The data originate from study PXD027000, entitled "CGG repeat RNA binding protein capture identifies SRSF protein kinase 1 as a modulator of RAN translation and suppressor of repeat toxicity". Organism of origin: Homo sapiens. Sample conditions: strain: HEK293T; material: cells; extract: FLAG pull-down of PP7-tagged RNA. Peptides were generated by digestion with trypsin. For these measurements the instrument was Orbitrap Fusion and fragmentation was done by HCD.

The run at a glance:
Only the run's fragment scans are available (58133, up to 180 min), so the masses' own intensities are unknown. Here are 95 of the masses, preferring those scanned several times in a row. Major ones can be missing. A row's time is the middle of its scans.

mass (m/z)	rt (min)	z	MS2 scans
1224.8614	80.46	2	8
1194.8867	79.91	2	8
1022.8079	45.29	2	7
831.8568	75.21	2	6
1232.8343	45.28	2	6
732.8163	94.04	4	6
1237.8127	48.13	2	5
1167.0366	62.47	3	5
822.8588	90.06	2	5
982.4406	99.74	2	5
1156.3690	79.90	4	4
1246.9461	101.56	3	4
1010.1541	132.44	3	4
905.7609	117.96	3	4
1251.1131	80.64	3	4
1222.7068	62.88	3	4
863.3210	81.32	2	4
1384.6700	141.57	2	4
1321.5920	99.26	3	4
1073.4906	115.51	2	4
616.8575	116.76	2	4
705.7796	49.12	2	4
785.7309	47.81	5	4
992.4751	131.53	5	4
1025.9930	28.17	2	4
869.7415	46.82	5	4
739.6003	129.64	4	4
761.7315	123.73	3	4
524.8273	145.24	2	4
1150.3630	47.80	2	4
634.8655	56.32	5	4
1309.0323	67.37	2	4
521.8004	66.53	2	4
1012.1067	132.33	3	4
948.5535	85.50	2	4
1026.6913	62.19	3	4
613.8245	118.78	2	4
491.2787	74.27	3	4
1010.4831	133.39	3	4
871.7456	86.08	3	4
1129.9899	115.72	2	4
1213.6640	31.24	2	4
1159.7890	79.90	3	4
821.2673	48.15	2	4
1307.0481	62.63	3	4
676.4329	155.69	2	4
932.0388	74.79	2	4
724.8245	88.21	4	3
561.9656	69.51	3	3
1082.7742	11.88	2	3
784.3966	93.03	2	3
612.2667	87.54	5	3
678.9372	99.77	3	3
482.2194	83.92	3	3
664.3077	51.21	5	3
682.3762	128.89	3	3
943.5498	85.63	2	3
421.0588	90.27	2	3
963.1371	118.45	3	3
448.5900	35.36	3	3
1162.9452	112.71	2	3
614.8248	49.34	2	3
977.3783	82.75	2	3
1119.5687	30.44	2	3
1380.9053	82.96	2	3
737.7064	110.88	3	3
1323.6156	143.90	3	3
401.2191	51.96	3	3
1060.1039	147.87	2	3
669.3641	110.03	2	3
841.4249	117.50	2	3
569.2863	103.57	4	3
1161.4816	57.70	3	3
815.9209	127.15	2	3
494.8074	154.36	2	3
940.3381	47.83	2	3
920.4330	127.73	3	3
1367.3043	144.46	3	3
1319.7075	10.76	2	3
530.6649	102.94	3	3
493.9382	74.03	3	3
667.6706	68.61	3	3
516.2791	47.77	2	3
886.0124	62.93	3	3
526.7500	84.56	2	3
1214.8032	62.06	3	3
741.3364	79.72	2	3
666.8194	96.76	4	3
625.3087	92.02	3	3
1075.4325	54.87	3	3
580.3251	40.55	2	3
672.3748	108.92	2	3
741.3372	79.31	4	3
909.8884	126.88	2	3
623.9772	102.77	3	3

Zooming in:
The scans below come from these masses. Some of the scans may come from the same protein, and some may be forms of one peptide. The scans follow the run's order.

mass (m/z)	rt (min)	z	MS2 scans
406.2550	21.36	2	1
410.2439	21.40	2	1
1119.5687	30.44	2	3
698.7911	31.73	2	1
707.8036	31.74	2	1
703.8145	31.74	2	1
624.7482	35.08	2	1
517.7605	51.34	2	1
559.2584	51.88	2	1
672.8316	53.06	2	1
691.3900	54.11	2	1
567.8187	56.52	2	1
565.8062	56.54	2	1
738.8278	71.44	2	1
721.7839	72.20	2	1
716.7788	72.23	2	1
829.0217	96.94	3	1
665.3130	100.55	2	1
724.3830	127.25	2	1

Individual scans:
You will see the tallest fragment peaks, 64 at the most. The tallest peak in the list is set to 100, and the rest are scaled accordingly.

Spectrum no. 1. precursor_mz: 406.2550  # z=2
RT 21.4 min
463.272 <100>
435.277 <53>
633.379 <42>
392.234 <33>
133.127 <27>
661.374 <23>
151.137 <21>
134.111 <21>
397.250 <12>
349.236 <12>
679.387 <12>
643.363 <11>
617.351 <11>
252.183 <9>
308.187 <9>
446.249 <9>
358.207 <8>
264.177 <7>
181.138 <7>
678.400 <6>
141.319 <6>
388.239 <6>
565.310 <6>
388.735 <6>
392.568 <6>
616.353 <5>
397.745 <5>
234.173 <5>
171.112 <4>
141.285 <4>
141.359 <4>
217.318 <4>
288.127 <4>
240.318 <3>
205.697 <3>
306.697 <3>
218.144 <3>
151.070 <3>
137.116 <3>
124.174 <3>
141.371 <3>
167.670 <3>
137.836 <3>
Ions assigned:
151.137,y1
252.183,y2
349.236,y3
264.177,b2
392.234,b3
463.272,b4
661.374,b6
133.127,y1-H2O
134.111,y1-NH3
234.173,y2-H2O
446.249,b4-NH3
643.363,b6-H2O
435.277,a4
633.379,a6
397.250,parent-H2O++
397.745,parent-NH3++
Suggested sequence: R(+6.02)TQAPTK(+4.03)
Probability: 0.99
Other possibilities: none in contention
From: Large ribosomal subunit protein eL29 (RPL29, P47914)

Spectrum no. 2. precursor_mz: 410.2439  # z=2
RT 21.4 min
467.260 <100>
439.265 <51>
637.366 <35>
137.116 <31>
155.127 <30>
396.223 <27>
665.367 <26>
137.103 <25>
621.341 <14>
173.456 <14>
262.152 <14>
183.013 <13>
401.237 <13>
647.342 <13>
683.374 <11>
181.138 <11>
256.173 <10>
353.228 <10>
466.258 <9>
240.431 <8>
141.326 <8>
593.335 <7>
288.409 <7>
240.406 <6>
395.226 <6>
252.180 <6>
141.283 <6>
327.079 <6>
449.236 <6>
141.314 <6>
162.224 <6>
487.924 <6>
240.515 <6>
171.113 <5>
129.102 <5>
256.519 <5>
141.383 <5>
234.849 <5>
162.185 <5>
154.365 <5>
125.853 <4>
Ions assigned:
155.127,y1
256.173,y2
353.228,y3
396.223,b3
467.260,b4
665.367,b6
137.116,y1-H2O
439.265,a4
637.366,a6
401.237,parent-H2O++
Suggested sequence: R(+10.01)TQAPTK(+8.01)
Probability: 0.95
Other possibilities: none in contention
From: Large ribosomal subunit protein eL29 (RPL29, P47914)

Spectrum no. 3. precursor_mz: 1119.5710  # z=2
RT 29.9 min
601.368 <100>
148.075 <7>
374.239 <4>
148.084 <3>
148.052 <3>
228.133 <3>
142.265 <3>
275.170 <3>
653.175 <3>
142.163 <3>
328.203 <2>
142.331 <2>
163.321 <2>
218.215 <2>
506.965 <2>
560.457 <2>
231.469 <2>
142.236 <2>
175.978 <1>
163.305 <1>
Ions assigned: -
Suggested sequence: unassigned

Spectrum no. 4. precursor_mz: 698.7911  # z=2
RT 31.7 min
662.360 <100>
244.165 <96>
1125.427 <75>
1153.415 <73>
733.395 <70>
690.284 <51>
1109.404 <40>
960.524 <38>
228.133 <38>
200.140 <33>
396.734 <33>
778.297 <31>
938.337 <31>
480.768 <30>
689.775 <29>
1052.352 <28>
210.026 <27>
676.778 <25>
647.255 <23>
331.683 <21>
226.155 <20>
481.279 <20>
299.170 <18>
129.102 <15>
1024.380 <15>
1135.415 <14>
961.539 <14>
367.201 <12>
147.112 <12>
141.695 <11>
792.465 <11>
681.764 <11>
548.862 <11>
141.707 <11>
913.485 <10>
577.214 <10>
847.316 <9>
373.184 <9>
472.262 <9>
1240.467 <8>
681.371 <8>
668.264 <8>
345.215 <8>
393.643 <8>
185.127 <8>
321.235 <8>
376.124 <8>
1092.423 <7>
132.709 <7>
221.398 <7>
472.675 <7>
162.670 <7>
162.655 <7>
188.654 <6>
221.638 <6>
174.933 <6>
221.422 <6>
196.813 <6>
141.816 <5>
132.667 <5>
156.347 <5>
Ions assigned:
147.112,y1
244.165,y2
345.215,y3
1240.467,y10
373.184,b3
647.255,b5
778.297,b6
938.337,b7
1153.415,b9
577.214,b9++
129.102,y1-H2O
226.155,y2-H2O
1135.415,b9-H2O
1125.427,a9
689.775,parent-H2O++
690.284,parent-NH3++
Suggested sequence: RSEC(+57.02)NMC(+57.02)NTPK
Probability: 0.99
Other possibilities: none in contention
From: Zinc finger Ran-binding domain-containing protein 2 (ZRANB2, O95218)

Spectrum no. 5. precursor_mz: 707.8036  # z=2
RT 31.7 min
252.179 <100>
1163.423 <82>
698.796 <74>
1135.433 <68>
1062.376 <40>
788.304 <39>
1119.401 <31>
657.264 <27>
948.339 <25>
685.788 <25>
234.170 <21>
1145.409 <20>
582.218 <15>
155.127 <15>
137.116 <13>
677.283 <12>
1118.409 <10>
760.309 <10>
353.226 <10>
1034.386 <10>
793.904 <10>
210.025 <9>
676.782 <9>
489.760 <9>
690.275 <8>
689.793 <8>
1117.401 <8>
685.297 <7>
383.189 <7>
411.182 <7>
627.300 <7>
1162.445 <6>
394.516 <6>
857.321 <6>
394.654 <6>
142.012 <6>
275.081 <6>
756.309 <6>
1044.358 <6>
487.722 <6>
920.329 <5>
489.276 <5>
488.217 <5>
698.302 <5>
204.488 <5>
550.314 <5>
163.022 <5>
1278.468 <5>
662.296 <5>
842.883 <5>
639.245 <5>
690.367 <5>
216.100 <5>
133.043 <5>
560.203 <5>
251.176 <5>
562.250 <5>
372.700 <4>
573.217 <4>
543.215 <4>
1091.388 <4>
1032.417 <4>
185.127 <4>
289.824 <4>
Ions assigned:
155.127,y1
252.179,y2
353.226,y3
627.300,y5
1032.417,y8
383.189,b3
543.215,b4
657.264,b5
788.304,b6
394.654,b6++
948.339,b7
1062.376,b8
1163.423,b9
582.218,b9++
137.116,y1-H2O
234.170,y2-H2O
639.245,b5-H2O
1044.358,b8-H2O
1145.409,b9-H2O
573.217,b9-H2O++
760.309,a6
1034.386,a8
1135.433,a9
698.796,parent-H2O++
216.100,internal NT
275.081,internal C(+57.02)N
133.043,immonium C(cam)
Suggested sequence: R(+10.01)SEC(+57.02)NMC(+57.02)NTPK(+8.01)
Probability: 0.99
Other possibilities: none in contention
From: Zinc finger Ran-binding domain-containing protein 2 (ZRANB2, O95218)

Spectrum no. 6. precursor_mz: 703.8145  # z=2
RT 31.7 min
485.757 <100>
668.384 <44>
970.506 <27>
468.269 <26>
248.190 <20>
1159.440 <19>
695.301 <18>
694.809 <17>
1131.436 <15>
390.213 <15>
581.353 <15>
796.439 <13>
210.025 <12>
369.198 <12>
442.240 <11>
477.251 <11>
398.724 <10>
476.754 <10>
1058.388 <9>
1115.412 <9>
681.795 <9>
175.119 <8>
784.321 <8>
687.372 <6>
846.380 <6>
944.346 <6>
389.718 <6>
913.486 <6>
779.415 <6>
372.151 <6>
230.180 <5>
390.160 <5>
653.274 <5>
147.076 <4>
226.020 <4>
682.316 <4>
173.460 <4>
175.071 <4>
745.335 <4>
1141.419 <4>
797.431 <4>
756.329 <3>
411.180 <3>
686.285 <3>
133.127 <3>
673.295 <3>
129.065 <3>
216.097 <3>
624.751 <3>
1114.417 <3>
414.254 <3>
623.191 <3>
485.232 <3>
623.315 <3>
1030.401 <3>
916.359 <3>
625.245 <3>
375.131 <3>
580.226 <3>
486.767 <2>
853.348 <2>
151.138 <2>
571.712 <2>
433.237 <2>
Ions assigned:
151.138,y1
248.190,y2
623.315,y5
653.274,b5
784.321,b6
944.346,b7
1058.388,b8
1159.440,b9
580.226,b9++
133.127,y1-H2O
230.180,y2-H2O
1141.419,b9-H2O
571.712,b9-NH3++
916.359,a7
1030.401,a8
694.809,parent-H2O++
695.301,parent-NH3++
Suggested sequence: R(+6.02)SEC(+57.02)NMC(+57.02)NTPK(+4.03)
Probability: 0.99
Other possibilities: none in contention
From: Zinc finger Ran-binding domain-containing protein 2 (ZRANB2, O95218)

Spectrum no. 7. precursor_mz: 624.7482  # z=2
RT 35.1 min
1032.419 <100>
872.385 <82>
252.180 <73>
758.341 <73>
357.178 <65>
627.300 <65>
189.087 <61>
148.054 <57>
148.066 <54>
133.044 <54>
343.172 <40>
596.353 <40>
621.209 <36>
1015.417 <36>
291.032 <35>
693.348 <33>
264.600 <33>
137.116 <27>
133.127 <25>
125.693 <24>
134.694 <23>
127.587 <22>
Relative to scan 5, the neutral mass is about 166.11 Da lighter. Shared peaks include that scan's y2, y5 and y8.
Ions assigned:
252.180,y2
627.300,y5
758.341,y6
872.385,y7
1032.419,y8
137.116,y1-H2O
189.087,a2
133.044,immonium C(cam)
Suggested sequence: SEC(+57.02)NMC(+57.02)NTPK(+8.01)
Probability: 0.99
Other possibilities: none in contention
From: Zinc finger Ran-binding domain-containing protein 2 (ZRANB2, O95218)

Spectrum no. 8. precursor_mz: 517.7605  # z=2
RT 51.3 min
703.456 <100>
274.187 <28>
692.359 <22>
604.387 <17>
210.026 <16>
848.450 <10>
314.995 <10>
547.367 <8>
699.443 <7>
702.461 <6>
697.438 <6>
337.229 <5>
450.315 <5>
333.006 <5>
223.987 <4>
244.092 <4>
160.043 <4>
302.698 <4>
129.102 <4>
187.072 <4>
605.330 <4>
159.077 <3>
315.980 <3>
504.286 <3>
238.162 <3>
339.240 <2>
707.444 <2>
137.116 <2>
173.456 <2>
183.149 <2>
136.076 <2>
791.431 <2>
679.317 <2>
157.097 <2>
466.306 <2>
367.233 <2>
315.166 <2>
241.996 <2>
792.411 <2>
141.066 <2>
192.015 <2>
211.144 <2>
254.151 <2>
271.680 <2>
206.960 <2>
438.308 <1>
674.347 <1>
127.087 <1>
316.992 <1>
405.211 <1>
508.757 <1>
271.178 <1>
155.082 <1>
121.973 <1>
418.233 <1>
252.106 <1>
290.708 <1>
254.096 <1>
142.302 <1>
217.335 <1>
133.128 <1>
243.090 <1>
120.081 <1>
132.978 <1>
Ions assigned:
405.211,y3
504.286,y4
605.330,y5
692.359,y6
791.431,y7
848.450,y8
187.072,b2
244.092,b3
674.347,y6-H2O
159.077,a2
508.757,parent-H2O++
136.076,immonium Y
Suggested sequence: GEGVSTVGYR(+10.01)
Probability: 0.99
Other possibilities: none in contention
From: Thyroid transcription factor 1-associated protein 26 (CCDC59, Q9P031)

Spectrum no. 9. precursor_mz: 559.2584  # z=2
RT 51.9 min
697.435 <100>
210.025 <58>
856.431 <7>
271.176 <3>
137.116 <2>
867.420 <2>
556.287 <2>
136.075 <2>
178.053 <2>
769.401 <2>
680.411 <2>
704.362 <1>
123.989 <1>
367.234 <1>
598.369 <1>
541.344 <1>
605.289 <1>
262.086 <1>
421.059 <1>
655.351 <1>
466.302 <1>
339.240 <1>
Ions assigned:
556.287,y4
655.351,y5
769.401,y6
856.431,y7
262.086,b2
Suggested sequence: TC(+57.02)SNVNWAR(+10.01)
Probability: 0.90
Other possibilities: none in contention
From: Zinc finger Ran-binding domain-containing protein 2 (ZRANB2, O95218)

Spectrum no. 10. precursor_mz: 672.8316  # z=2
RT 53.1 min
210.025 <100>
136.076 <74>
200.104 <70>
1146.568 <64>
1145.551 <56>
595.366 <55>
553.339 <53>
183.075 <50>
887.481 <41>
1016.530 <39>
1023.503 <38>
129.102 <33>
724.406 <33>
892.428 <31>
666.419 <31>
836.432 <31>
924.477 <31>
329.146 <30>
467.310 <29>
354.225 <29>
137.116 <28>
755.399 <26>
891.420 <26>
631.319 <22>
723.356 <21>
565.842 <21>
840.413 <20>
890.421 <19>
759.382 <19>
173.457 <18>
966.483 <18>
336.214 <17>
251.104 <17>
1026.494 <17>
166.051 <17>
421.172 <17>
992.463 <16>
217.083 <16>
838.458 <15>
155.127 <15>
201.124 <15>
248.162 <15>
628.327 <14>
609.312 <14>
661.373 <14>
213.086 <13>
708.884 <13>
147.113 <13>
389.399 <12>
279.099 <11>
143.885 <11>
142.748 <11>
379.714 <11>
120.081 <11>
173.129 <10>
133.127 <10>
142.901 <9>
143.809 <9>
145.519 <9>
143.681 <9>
Ions assigned:
155.127,y1
354.225,y3
467.310,y4
595.366,y5
724.406,y6
887.481,y7
1016.530,y8
1145.551,y9
200.104,b2
329.146,b3
137.116,y1-H2O
336.214,y3-H2O
183.075,b2-NH3
421.172,internal YEQ
136.076,immonium Y
Suggested sequence: AQEEYEQIQAK(+8.01)
Probability: 0.99
Other possibilities: none in contention
From: Thyroid transcription factor 1-associated protein 26 (CCDC59, Q9P031)

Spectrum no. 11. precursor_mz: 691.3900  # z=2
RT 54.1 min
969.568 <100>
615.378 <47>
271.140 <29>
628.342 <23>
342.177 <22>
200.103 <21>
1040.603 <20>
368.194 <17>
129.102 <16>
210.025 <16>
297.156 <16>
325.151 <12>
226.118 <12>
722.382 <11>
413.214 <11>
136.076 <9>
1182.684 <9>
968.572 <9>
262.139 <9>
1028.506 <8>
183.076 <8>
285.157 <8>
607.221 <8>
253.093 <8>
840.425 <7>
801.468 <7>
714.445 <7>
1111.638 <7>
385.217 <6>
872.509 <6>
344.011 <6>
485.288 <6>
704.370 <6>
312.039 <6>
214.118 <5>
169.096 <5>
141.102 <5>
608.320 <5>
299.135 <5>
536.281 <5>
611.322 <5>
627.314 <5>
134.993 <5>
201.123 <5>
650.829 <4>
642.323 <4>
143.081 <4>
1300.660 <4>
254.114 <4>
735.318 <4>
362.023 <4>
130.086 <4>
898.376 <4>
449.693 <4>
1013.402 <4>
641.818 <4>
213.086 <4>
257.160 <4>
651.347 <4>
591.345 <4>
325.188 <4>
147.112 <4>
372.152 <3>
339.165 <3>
Ions assigned:
615.378,y6
714.445,y7
872.509,y9
969.568,y10
485.288,y10++
1040.603,y11
1111.638,y12
1182.684,y13
200.103,b2
271.140,b3
342.177,b4
413.214,b5
183.076,b2-NH3
254.114,b3-NH3
325.151,b4-NH3
385.217,a5
141.102,internal AP-CO
143.081,internal AA
169.096,internal AP
214.118,internal AAA
297.156,internal PAQ
368.194,internal PAQA
Suggested sequence: AQAAAPASVPAQAPK(+4.03)
Probability: 0.99
Other possibilities: none in contention
From: Large ribosomal subunit protein eL29 (RPL29, P47914)

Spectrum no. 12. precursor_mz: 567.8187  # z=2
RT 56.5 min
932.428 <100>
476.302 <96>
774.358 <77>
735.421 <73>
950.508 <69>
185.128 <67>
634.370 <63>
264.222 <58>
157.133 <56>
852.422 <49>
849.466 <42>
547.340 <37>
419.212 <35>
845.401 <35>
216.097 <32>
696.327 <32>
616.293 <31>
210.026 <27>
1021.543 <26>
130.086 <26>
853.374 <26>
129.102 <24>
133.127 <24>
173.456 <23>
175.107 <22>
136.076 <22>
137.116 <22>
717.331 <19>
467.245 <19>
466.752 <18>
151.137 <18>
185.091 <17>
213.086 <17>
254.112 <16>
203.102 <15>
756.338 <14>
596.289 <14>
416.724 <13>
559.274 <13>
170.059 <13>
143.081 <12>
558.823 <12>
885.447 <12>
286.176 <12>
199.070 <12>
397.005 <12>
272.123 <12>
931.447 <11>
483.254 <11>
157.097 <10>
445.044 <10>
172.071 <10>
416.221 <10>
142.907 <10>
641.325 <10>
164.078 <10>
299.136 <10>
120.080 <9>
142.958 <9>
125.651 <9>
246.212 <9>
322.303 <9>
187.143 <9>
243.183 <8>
Ions assigned:
151.137,y1
264.222,y2
476.302,y4
547.340,y5
634.370,y6
735.421,y7
849.466,y8
950.508,y9
1021.543,y10
185.128,b2
286.176,b3
133.127,y1-H2O
246.212,y2-H2O
416.724,y8-NH3++
466.752,y9-H2O++
467.245,y9-NH3++
483.254,b5-H2O
641.325,b7-H2O
157.133,a2
185.091,internal PD-CO
213.086,internal PD
216.097,internal TN
Suggested sequence: LATNTSAPDLK(+4.03)
Probability: 0.99
Other possibilities: none in contention
From: Microtubule-associated protein 4 (MAP4, P27816)

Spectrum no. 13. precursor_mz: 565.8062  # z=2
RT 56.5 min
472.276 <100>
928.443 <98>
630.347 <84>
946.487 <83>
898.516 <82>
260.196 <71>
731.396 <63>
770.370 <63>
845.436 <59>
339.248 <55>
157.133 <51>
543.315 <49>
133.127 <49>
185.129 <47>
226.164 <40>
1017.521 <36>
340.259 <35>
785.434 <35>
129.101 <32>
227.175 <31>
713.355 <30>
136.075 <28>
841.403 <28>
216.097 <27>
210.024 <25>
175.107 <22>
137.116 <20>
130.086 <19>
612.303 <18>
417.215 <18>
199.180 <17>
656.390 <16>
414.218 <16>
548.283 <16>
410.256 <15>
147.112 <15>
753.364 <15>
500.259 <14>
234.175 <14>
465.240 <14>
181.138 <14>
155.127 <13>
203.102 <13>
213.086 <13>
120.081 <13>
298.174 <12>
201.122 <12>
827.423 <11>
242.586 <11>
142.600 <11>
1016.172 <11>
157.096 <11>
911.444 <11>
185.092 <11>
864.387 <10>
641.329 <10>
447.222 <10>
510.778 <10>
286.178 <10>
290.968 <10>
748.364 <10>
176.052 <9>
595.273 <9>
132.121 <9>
Relative to scan 12, this peptide measures about 4.03 Da lighter. Shared peaks include that scan's b2 and b3. Moved by the same mass: scan 12's y1 to 147.112, y2 to 260.196, y4 to 472.276, y5 to 543.315, y6 to 630.347.
Ions assigned:
147.112,y1
260.196,y2
472.276,y4
543.315,y5
630.347,y6
731.396,y7
845.436,y8
946.487,y9
1017.521,y10
185.129,b2
286.178,b3
129.101,y1-H2O
130.086,y1-NH3
827.423,y8-H2O
414.218,y8-H2O++
465.240,y9-NH3++
500.259,y10-H2O++
641.329,b7-H2O
157.133,a2
185.092,internal PD-CO
213.086,internal PD
216.097,internal TN
Suggested sequence: LATNTSAPDLK
Probability: 0.99
Other possibilities: none in contention
From: Microtubule-associated protein 4 (MAP4, P27816)

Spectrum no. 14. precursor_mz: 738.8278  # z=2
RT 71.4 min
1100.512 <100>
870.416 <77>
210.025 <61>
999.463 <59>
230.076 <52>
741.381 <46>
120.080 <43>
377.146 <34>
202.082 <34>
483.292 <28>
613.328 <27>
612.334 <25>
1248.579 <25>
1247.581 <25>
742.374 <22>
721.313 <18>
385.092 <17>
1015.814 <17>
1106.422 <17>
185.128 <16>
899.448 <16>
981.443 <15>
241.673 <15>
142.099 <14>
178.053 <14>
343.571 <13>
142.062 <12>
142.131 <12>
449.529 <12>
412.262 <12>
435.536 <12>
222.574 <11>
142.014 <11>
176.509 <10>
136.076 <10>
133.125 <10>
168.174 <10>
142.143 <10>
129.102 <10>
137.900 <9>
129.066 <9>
Ions assigned:
185.128,y1
483.292,y4
612.334,y5
741.381,y6
870.416,y7
999.463,y8
1100.512,y9
1247.581,y10
230.076,b2
377.146,b3
981.443,y8-H2O
202.082,a2
120.080,immonium F
1248.579,y10 13C
Suggested sequence: NDFTEEEEAQVR(+10.01)
Probability: 0.99
Other possibilities: none in contention
From: S-phase kinase-associated protein 1 (SKP1, P63208)

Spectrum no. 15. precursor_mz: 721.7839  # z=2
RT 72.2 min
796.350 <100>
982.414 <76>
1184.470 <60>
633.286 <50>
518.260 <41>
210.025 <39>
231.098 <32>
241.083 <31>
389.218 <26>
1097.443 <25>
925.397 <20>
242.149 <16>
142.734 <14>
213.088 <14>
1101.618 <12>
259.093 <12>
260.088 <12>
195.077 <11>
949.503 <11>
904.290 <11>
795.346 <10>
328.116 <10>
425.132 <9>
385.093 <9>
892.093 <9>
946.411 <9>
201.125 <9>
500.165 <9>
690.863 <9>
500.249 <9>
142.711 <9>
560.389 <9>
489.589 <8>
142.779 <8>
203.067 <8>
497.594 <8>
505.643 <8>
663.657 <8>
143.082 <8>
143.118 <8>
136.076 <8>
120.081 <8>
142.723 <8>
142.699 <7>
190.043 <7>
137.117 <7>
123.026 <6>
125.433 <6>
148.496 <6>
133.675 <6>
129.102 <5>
Ions assigned:
242.149,y2
389.218,y3
518.260,y4
633.286,y5
796.350,y6
925.397,y7
982.414,y8
1097.443,y9
1184.470,y10
259.093,b2
500.249,y4-H2O
241.083,b2-H2O
328.116,b3-H2O
500.165,b5-H2O
231.098,a2
203.067,internal SD
260.088,internal SDG
120.081,immonium F
136.076,immonium Y
Suggested sequence: EESDGEYDEFGR(+10.01)
Probability: 0.99
Other possibilities: none in contention
From: Zinc finger Ran-binding domain-containing protein 2 (ZRANB2, O95218)

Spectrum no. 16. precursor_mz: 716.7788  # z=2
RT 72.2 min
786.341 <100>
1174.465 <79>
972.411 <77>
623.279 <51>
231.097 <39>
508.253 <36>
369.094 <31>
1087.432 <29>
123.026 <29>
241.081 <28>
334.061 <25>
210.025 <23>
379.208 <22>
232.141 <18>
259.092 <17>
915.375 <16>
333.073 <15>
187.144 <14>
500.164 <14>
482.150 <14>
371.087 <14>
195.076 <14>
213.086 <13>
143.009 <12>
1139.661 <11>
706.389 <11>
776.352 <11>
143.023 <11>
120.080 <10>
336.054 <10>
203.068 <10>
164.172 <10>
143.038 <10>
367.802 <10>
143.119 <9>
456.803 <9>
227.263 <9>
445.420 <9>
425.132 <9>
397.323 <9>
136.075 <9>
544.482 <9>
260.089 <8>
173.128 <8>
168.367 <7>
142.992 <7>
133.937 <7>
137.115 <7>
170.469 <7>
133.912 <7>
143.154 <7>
Against scan 15, this peptide measures about 10.01 Da lighter. Recurring here: scan 15's b2. Moved by the same mass: that scan's y2 to 232.141, y3 to 379.208, y4 to 508.253, y5 to 623.279, y6 to 786.341.
Ions assigned:
232.141,y2
379.208,y3
508.253,y4
623.279,y5
786.341,y6
915.375,y7
972.411,y8
1087.432,y9
1174.465,y10
259.092,b2
241.081,b2-H2O
500.164,b5-H2O
231.097,a2
203.068,internal SD
260.089,internal SDG
120.080,immonium F
136.075,immonium Y
Suggested sequence: EESDGEYDEFGR
Probability: 0.99
Other possibilities: none in contention
From: Zinc finger Ran-binding domain-containing protein 2 (ZRANB2, O95218)

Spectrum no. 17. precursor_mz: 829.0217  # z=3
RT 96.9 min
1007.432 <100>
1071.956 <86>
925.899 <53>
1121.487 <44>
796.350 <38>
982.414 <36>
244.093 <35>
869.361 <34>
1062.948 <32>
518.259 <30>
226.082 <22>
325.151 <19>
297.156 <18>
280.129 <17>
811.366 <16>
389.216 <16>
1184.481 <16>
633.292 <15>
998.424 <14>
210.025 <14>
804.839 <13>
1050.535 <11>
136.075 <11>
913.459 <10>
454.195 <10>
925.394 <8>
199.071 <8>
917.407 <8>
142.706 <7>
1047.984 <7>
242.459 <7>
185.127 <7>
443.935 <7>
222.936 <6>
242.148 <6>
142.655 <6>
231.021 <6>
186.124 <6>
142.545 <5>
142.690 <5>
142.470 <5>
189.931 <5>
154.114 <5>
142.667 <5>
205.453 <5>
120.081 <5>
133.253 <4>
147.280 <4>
Against scan 15, this peptide measures about 1042.49 Da heavier. The peaks in common include that scan's y2, y3, y4, y5, y6, y7, y8 and y10.
Ions assigned:
185.127,y1
242.148,y2
389.216,y3
518.259,y4
633.292,y5
796.350,y6
925.394,y7
982.414,y8
1184.481,y10
804.839,y13++
869.361,y14++
925.899,y15++
1007.432,y16++
1071.956,y17++
1121.487,y18++
244.093,b2
998.424,y16-H2O++
1062.948,y17-H2O++
226.082,b2-H2O
325.151,b3-H2O
454.195,b4-H2O
120.081,immonium F
136.075,immonium Y
Suggested sequence: ENVEYIER(+10.01)EESDGEYDEFGR(+10.01)
Probability: 0.99
Other possibilities: none in contention
From: Zinc finger Ran-binding domain-containing protein 2 (ZRANB2, O95218)

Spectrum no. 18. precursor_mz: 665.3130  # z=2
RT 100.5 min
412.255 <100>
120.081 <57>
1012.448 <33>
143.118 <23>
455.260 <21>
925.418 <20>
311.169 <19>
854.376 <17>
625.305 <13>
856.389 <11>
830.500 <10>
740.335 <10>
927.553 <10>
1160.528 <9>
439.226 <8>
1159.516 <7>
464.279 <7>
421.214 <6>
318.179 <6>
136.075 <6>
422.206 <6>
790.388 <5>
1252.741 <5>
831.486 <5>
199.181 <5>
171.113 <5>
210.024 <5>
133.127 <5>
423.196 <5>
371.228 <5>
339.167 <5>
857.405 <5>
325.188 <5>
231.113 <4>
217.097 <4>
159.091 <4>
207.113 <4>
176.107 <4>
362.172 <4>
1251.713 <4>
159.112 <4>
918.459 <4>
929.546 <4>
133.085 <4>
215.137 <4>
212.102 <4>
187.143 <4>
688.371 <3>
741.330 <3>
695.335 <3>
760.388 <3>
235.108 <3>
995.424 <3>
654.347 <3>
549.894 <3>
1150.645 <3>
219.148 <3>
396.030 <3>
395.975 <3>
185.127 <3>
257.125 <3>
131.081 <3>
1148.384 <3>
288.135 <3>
Ions assigned:
311.169,y2
439.226,y3
625.305,y4
740.335,y5
854.376,y6
925.418,y7
1012.448,y8
1159.516,y9
171.113,b2
318.179,b3
133.127,y1-H2O
421.214,y3-H2O
422.206,y3-NH3
995.424,y8-NH3
143.118,a2
207.113,internal FS-CO
217.097,internal FS-H2O
235.108,internal FS
120.081,immonium F
159.091,immonium W
1160.528,y9 13C
Suggested sequence: GLFSANDWQC(+57.02)K(+4.03)
Probability: 0.99
Other possibilities: none in contention
From: Zinc finger Ran-binding domain-containing protein 2 (ZRANB2, O95218)

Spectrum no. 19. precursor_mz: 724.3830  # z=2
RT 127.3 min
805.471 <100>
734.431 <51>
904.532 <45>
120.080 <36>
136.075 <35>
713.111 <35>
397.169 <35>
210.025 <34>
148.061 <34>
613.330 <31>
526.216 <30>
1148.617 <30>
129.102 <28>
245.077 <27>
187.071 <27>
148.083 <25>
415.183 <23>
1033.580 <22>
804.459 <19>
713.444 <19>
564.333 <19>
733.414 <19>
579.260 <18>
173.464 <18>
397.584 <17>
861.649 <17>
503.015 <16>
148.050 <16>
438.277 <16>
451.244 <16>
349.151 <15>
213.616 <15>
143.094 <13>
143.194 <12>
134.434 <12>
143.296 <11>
Ions assigned:
451.244,y4
564.333,y5
734.431,y7
805.471,y8
904.532,y9
1033.580,y10
1148.617,y11
187.071,b2
415.183,b4
397.169,b4-H2O
526.216,b5-H2O
245.077,internal DE
Suggested sequence: EGLDEVAGIINDAK(+4.03)
Probability: 0.99
Other possibilities: none in contention
From: Cytoskeleton-associated protein 5 (CKAP5, Q14008)

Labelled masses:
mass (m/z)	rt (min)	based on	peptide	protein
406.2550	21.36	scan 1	R(+6.02)TQAPTK(+4.03)	RPL29
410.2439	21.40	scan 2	R(+10.01)TQAPTK(+8.01)	RPL29
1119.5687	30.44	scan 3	unknown	-
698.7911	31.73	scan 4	RSEC(+57.02)NMC(+57.02)NTPK	ZRANB2
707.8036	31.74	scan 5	R(+10.01)SEC(+57.02)NMC(+57.02)NTPK(+8.01)	ZRANB2
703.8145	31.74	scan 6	R(+6.02)SEC(+57.02)NMC(+57.02)NTPK(+4.03)	ZRANB2
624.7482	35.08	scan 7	SEC(+57.02)NMC(+57.02)NTPK(+8.01)	ZRANB2
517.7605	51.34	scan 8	GEGVSTVGYR(+10.01)	CCDC59
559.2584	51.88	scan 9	TC(+57.02)SNVNWAR(+10.01)	ZRANB2
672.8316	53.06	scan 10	AQEEYEQIQAK(+8.01)	CCDC59
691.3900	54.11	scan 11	AQAAAPASVPAQAPK(+4.03)	RPL29
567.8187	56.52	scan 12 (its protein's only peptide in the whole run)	LATNTSAPDLK(+4.03)	MAP4 (rests on one peptide)
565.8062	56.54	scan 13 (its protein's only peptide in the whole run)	LATNTSAPDLK	MAP4 (rests on one peptide)
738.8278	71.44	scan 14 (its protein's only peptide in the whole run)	NDFTEEEEAQVR(+10.01)	SKP1 (rests on one peptide)
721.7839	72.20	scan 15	EESDGEYDEFGR(+10.01)	ZRANB2
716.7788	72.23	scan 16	EESDGEYDEFGR	ZRANB2
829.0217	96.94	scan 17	ENVEYIER(+10.01)EESDGEYDEFGR(+10.01)	ZRANB2
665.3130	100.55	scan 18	GLFSANDWQC(+57.02)K(+4.03)	ZRANB2
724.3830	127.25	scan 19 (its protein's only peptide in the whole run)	EGLDEVAGIINDAK(+4.03)	CKAP5 (rests on one peptide)

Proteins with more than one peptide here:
- Scans 1, 2 and 11: 2 peptides of Large ribosomal subunit protein eL29 (RPL29, P47914). These scans cover residues 135-156 of its 159 residues.
- Scans 4, 5, 6, 7, 9, 15, 16, 17 and 18: 6 peptides of Zinc finger Ran-binding domain-containing protein 2 (ZRANB2, O95218). These scans cover residues 62-92 and 110-129 of its 330 residues.
- Scans 8 and 10: 2 peptides of Thyroid transcription factor 1-associated protein 26 (CCDC59, Q9P031). These scans cover residues 19-28 and 172-182 of its 241 residues.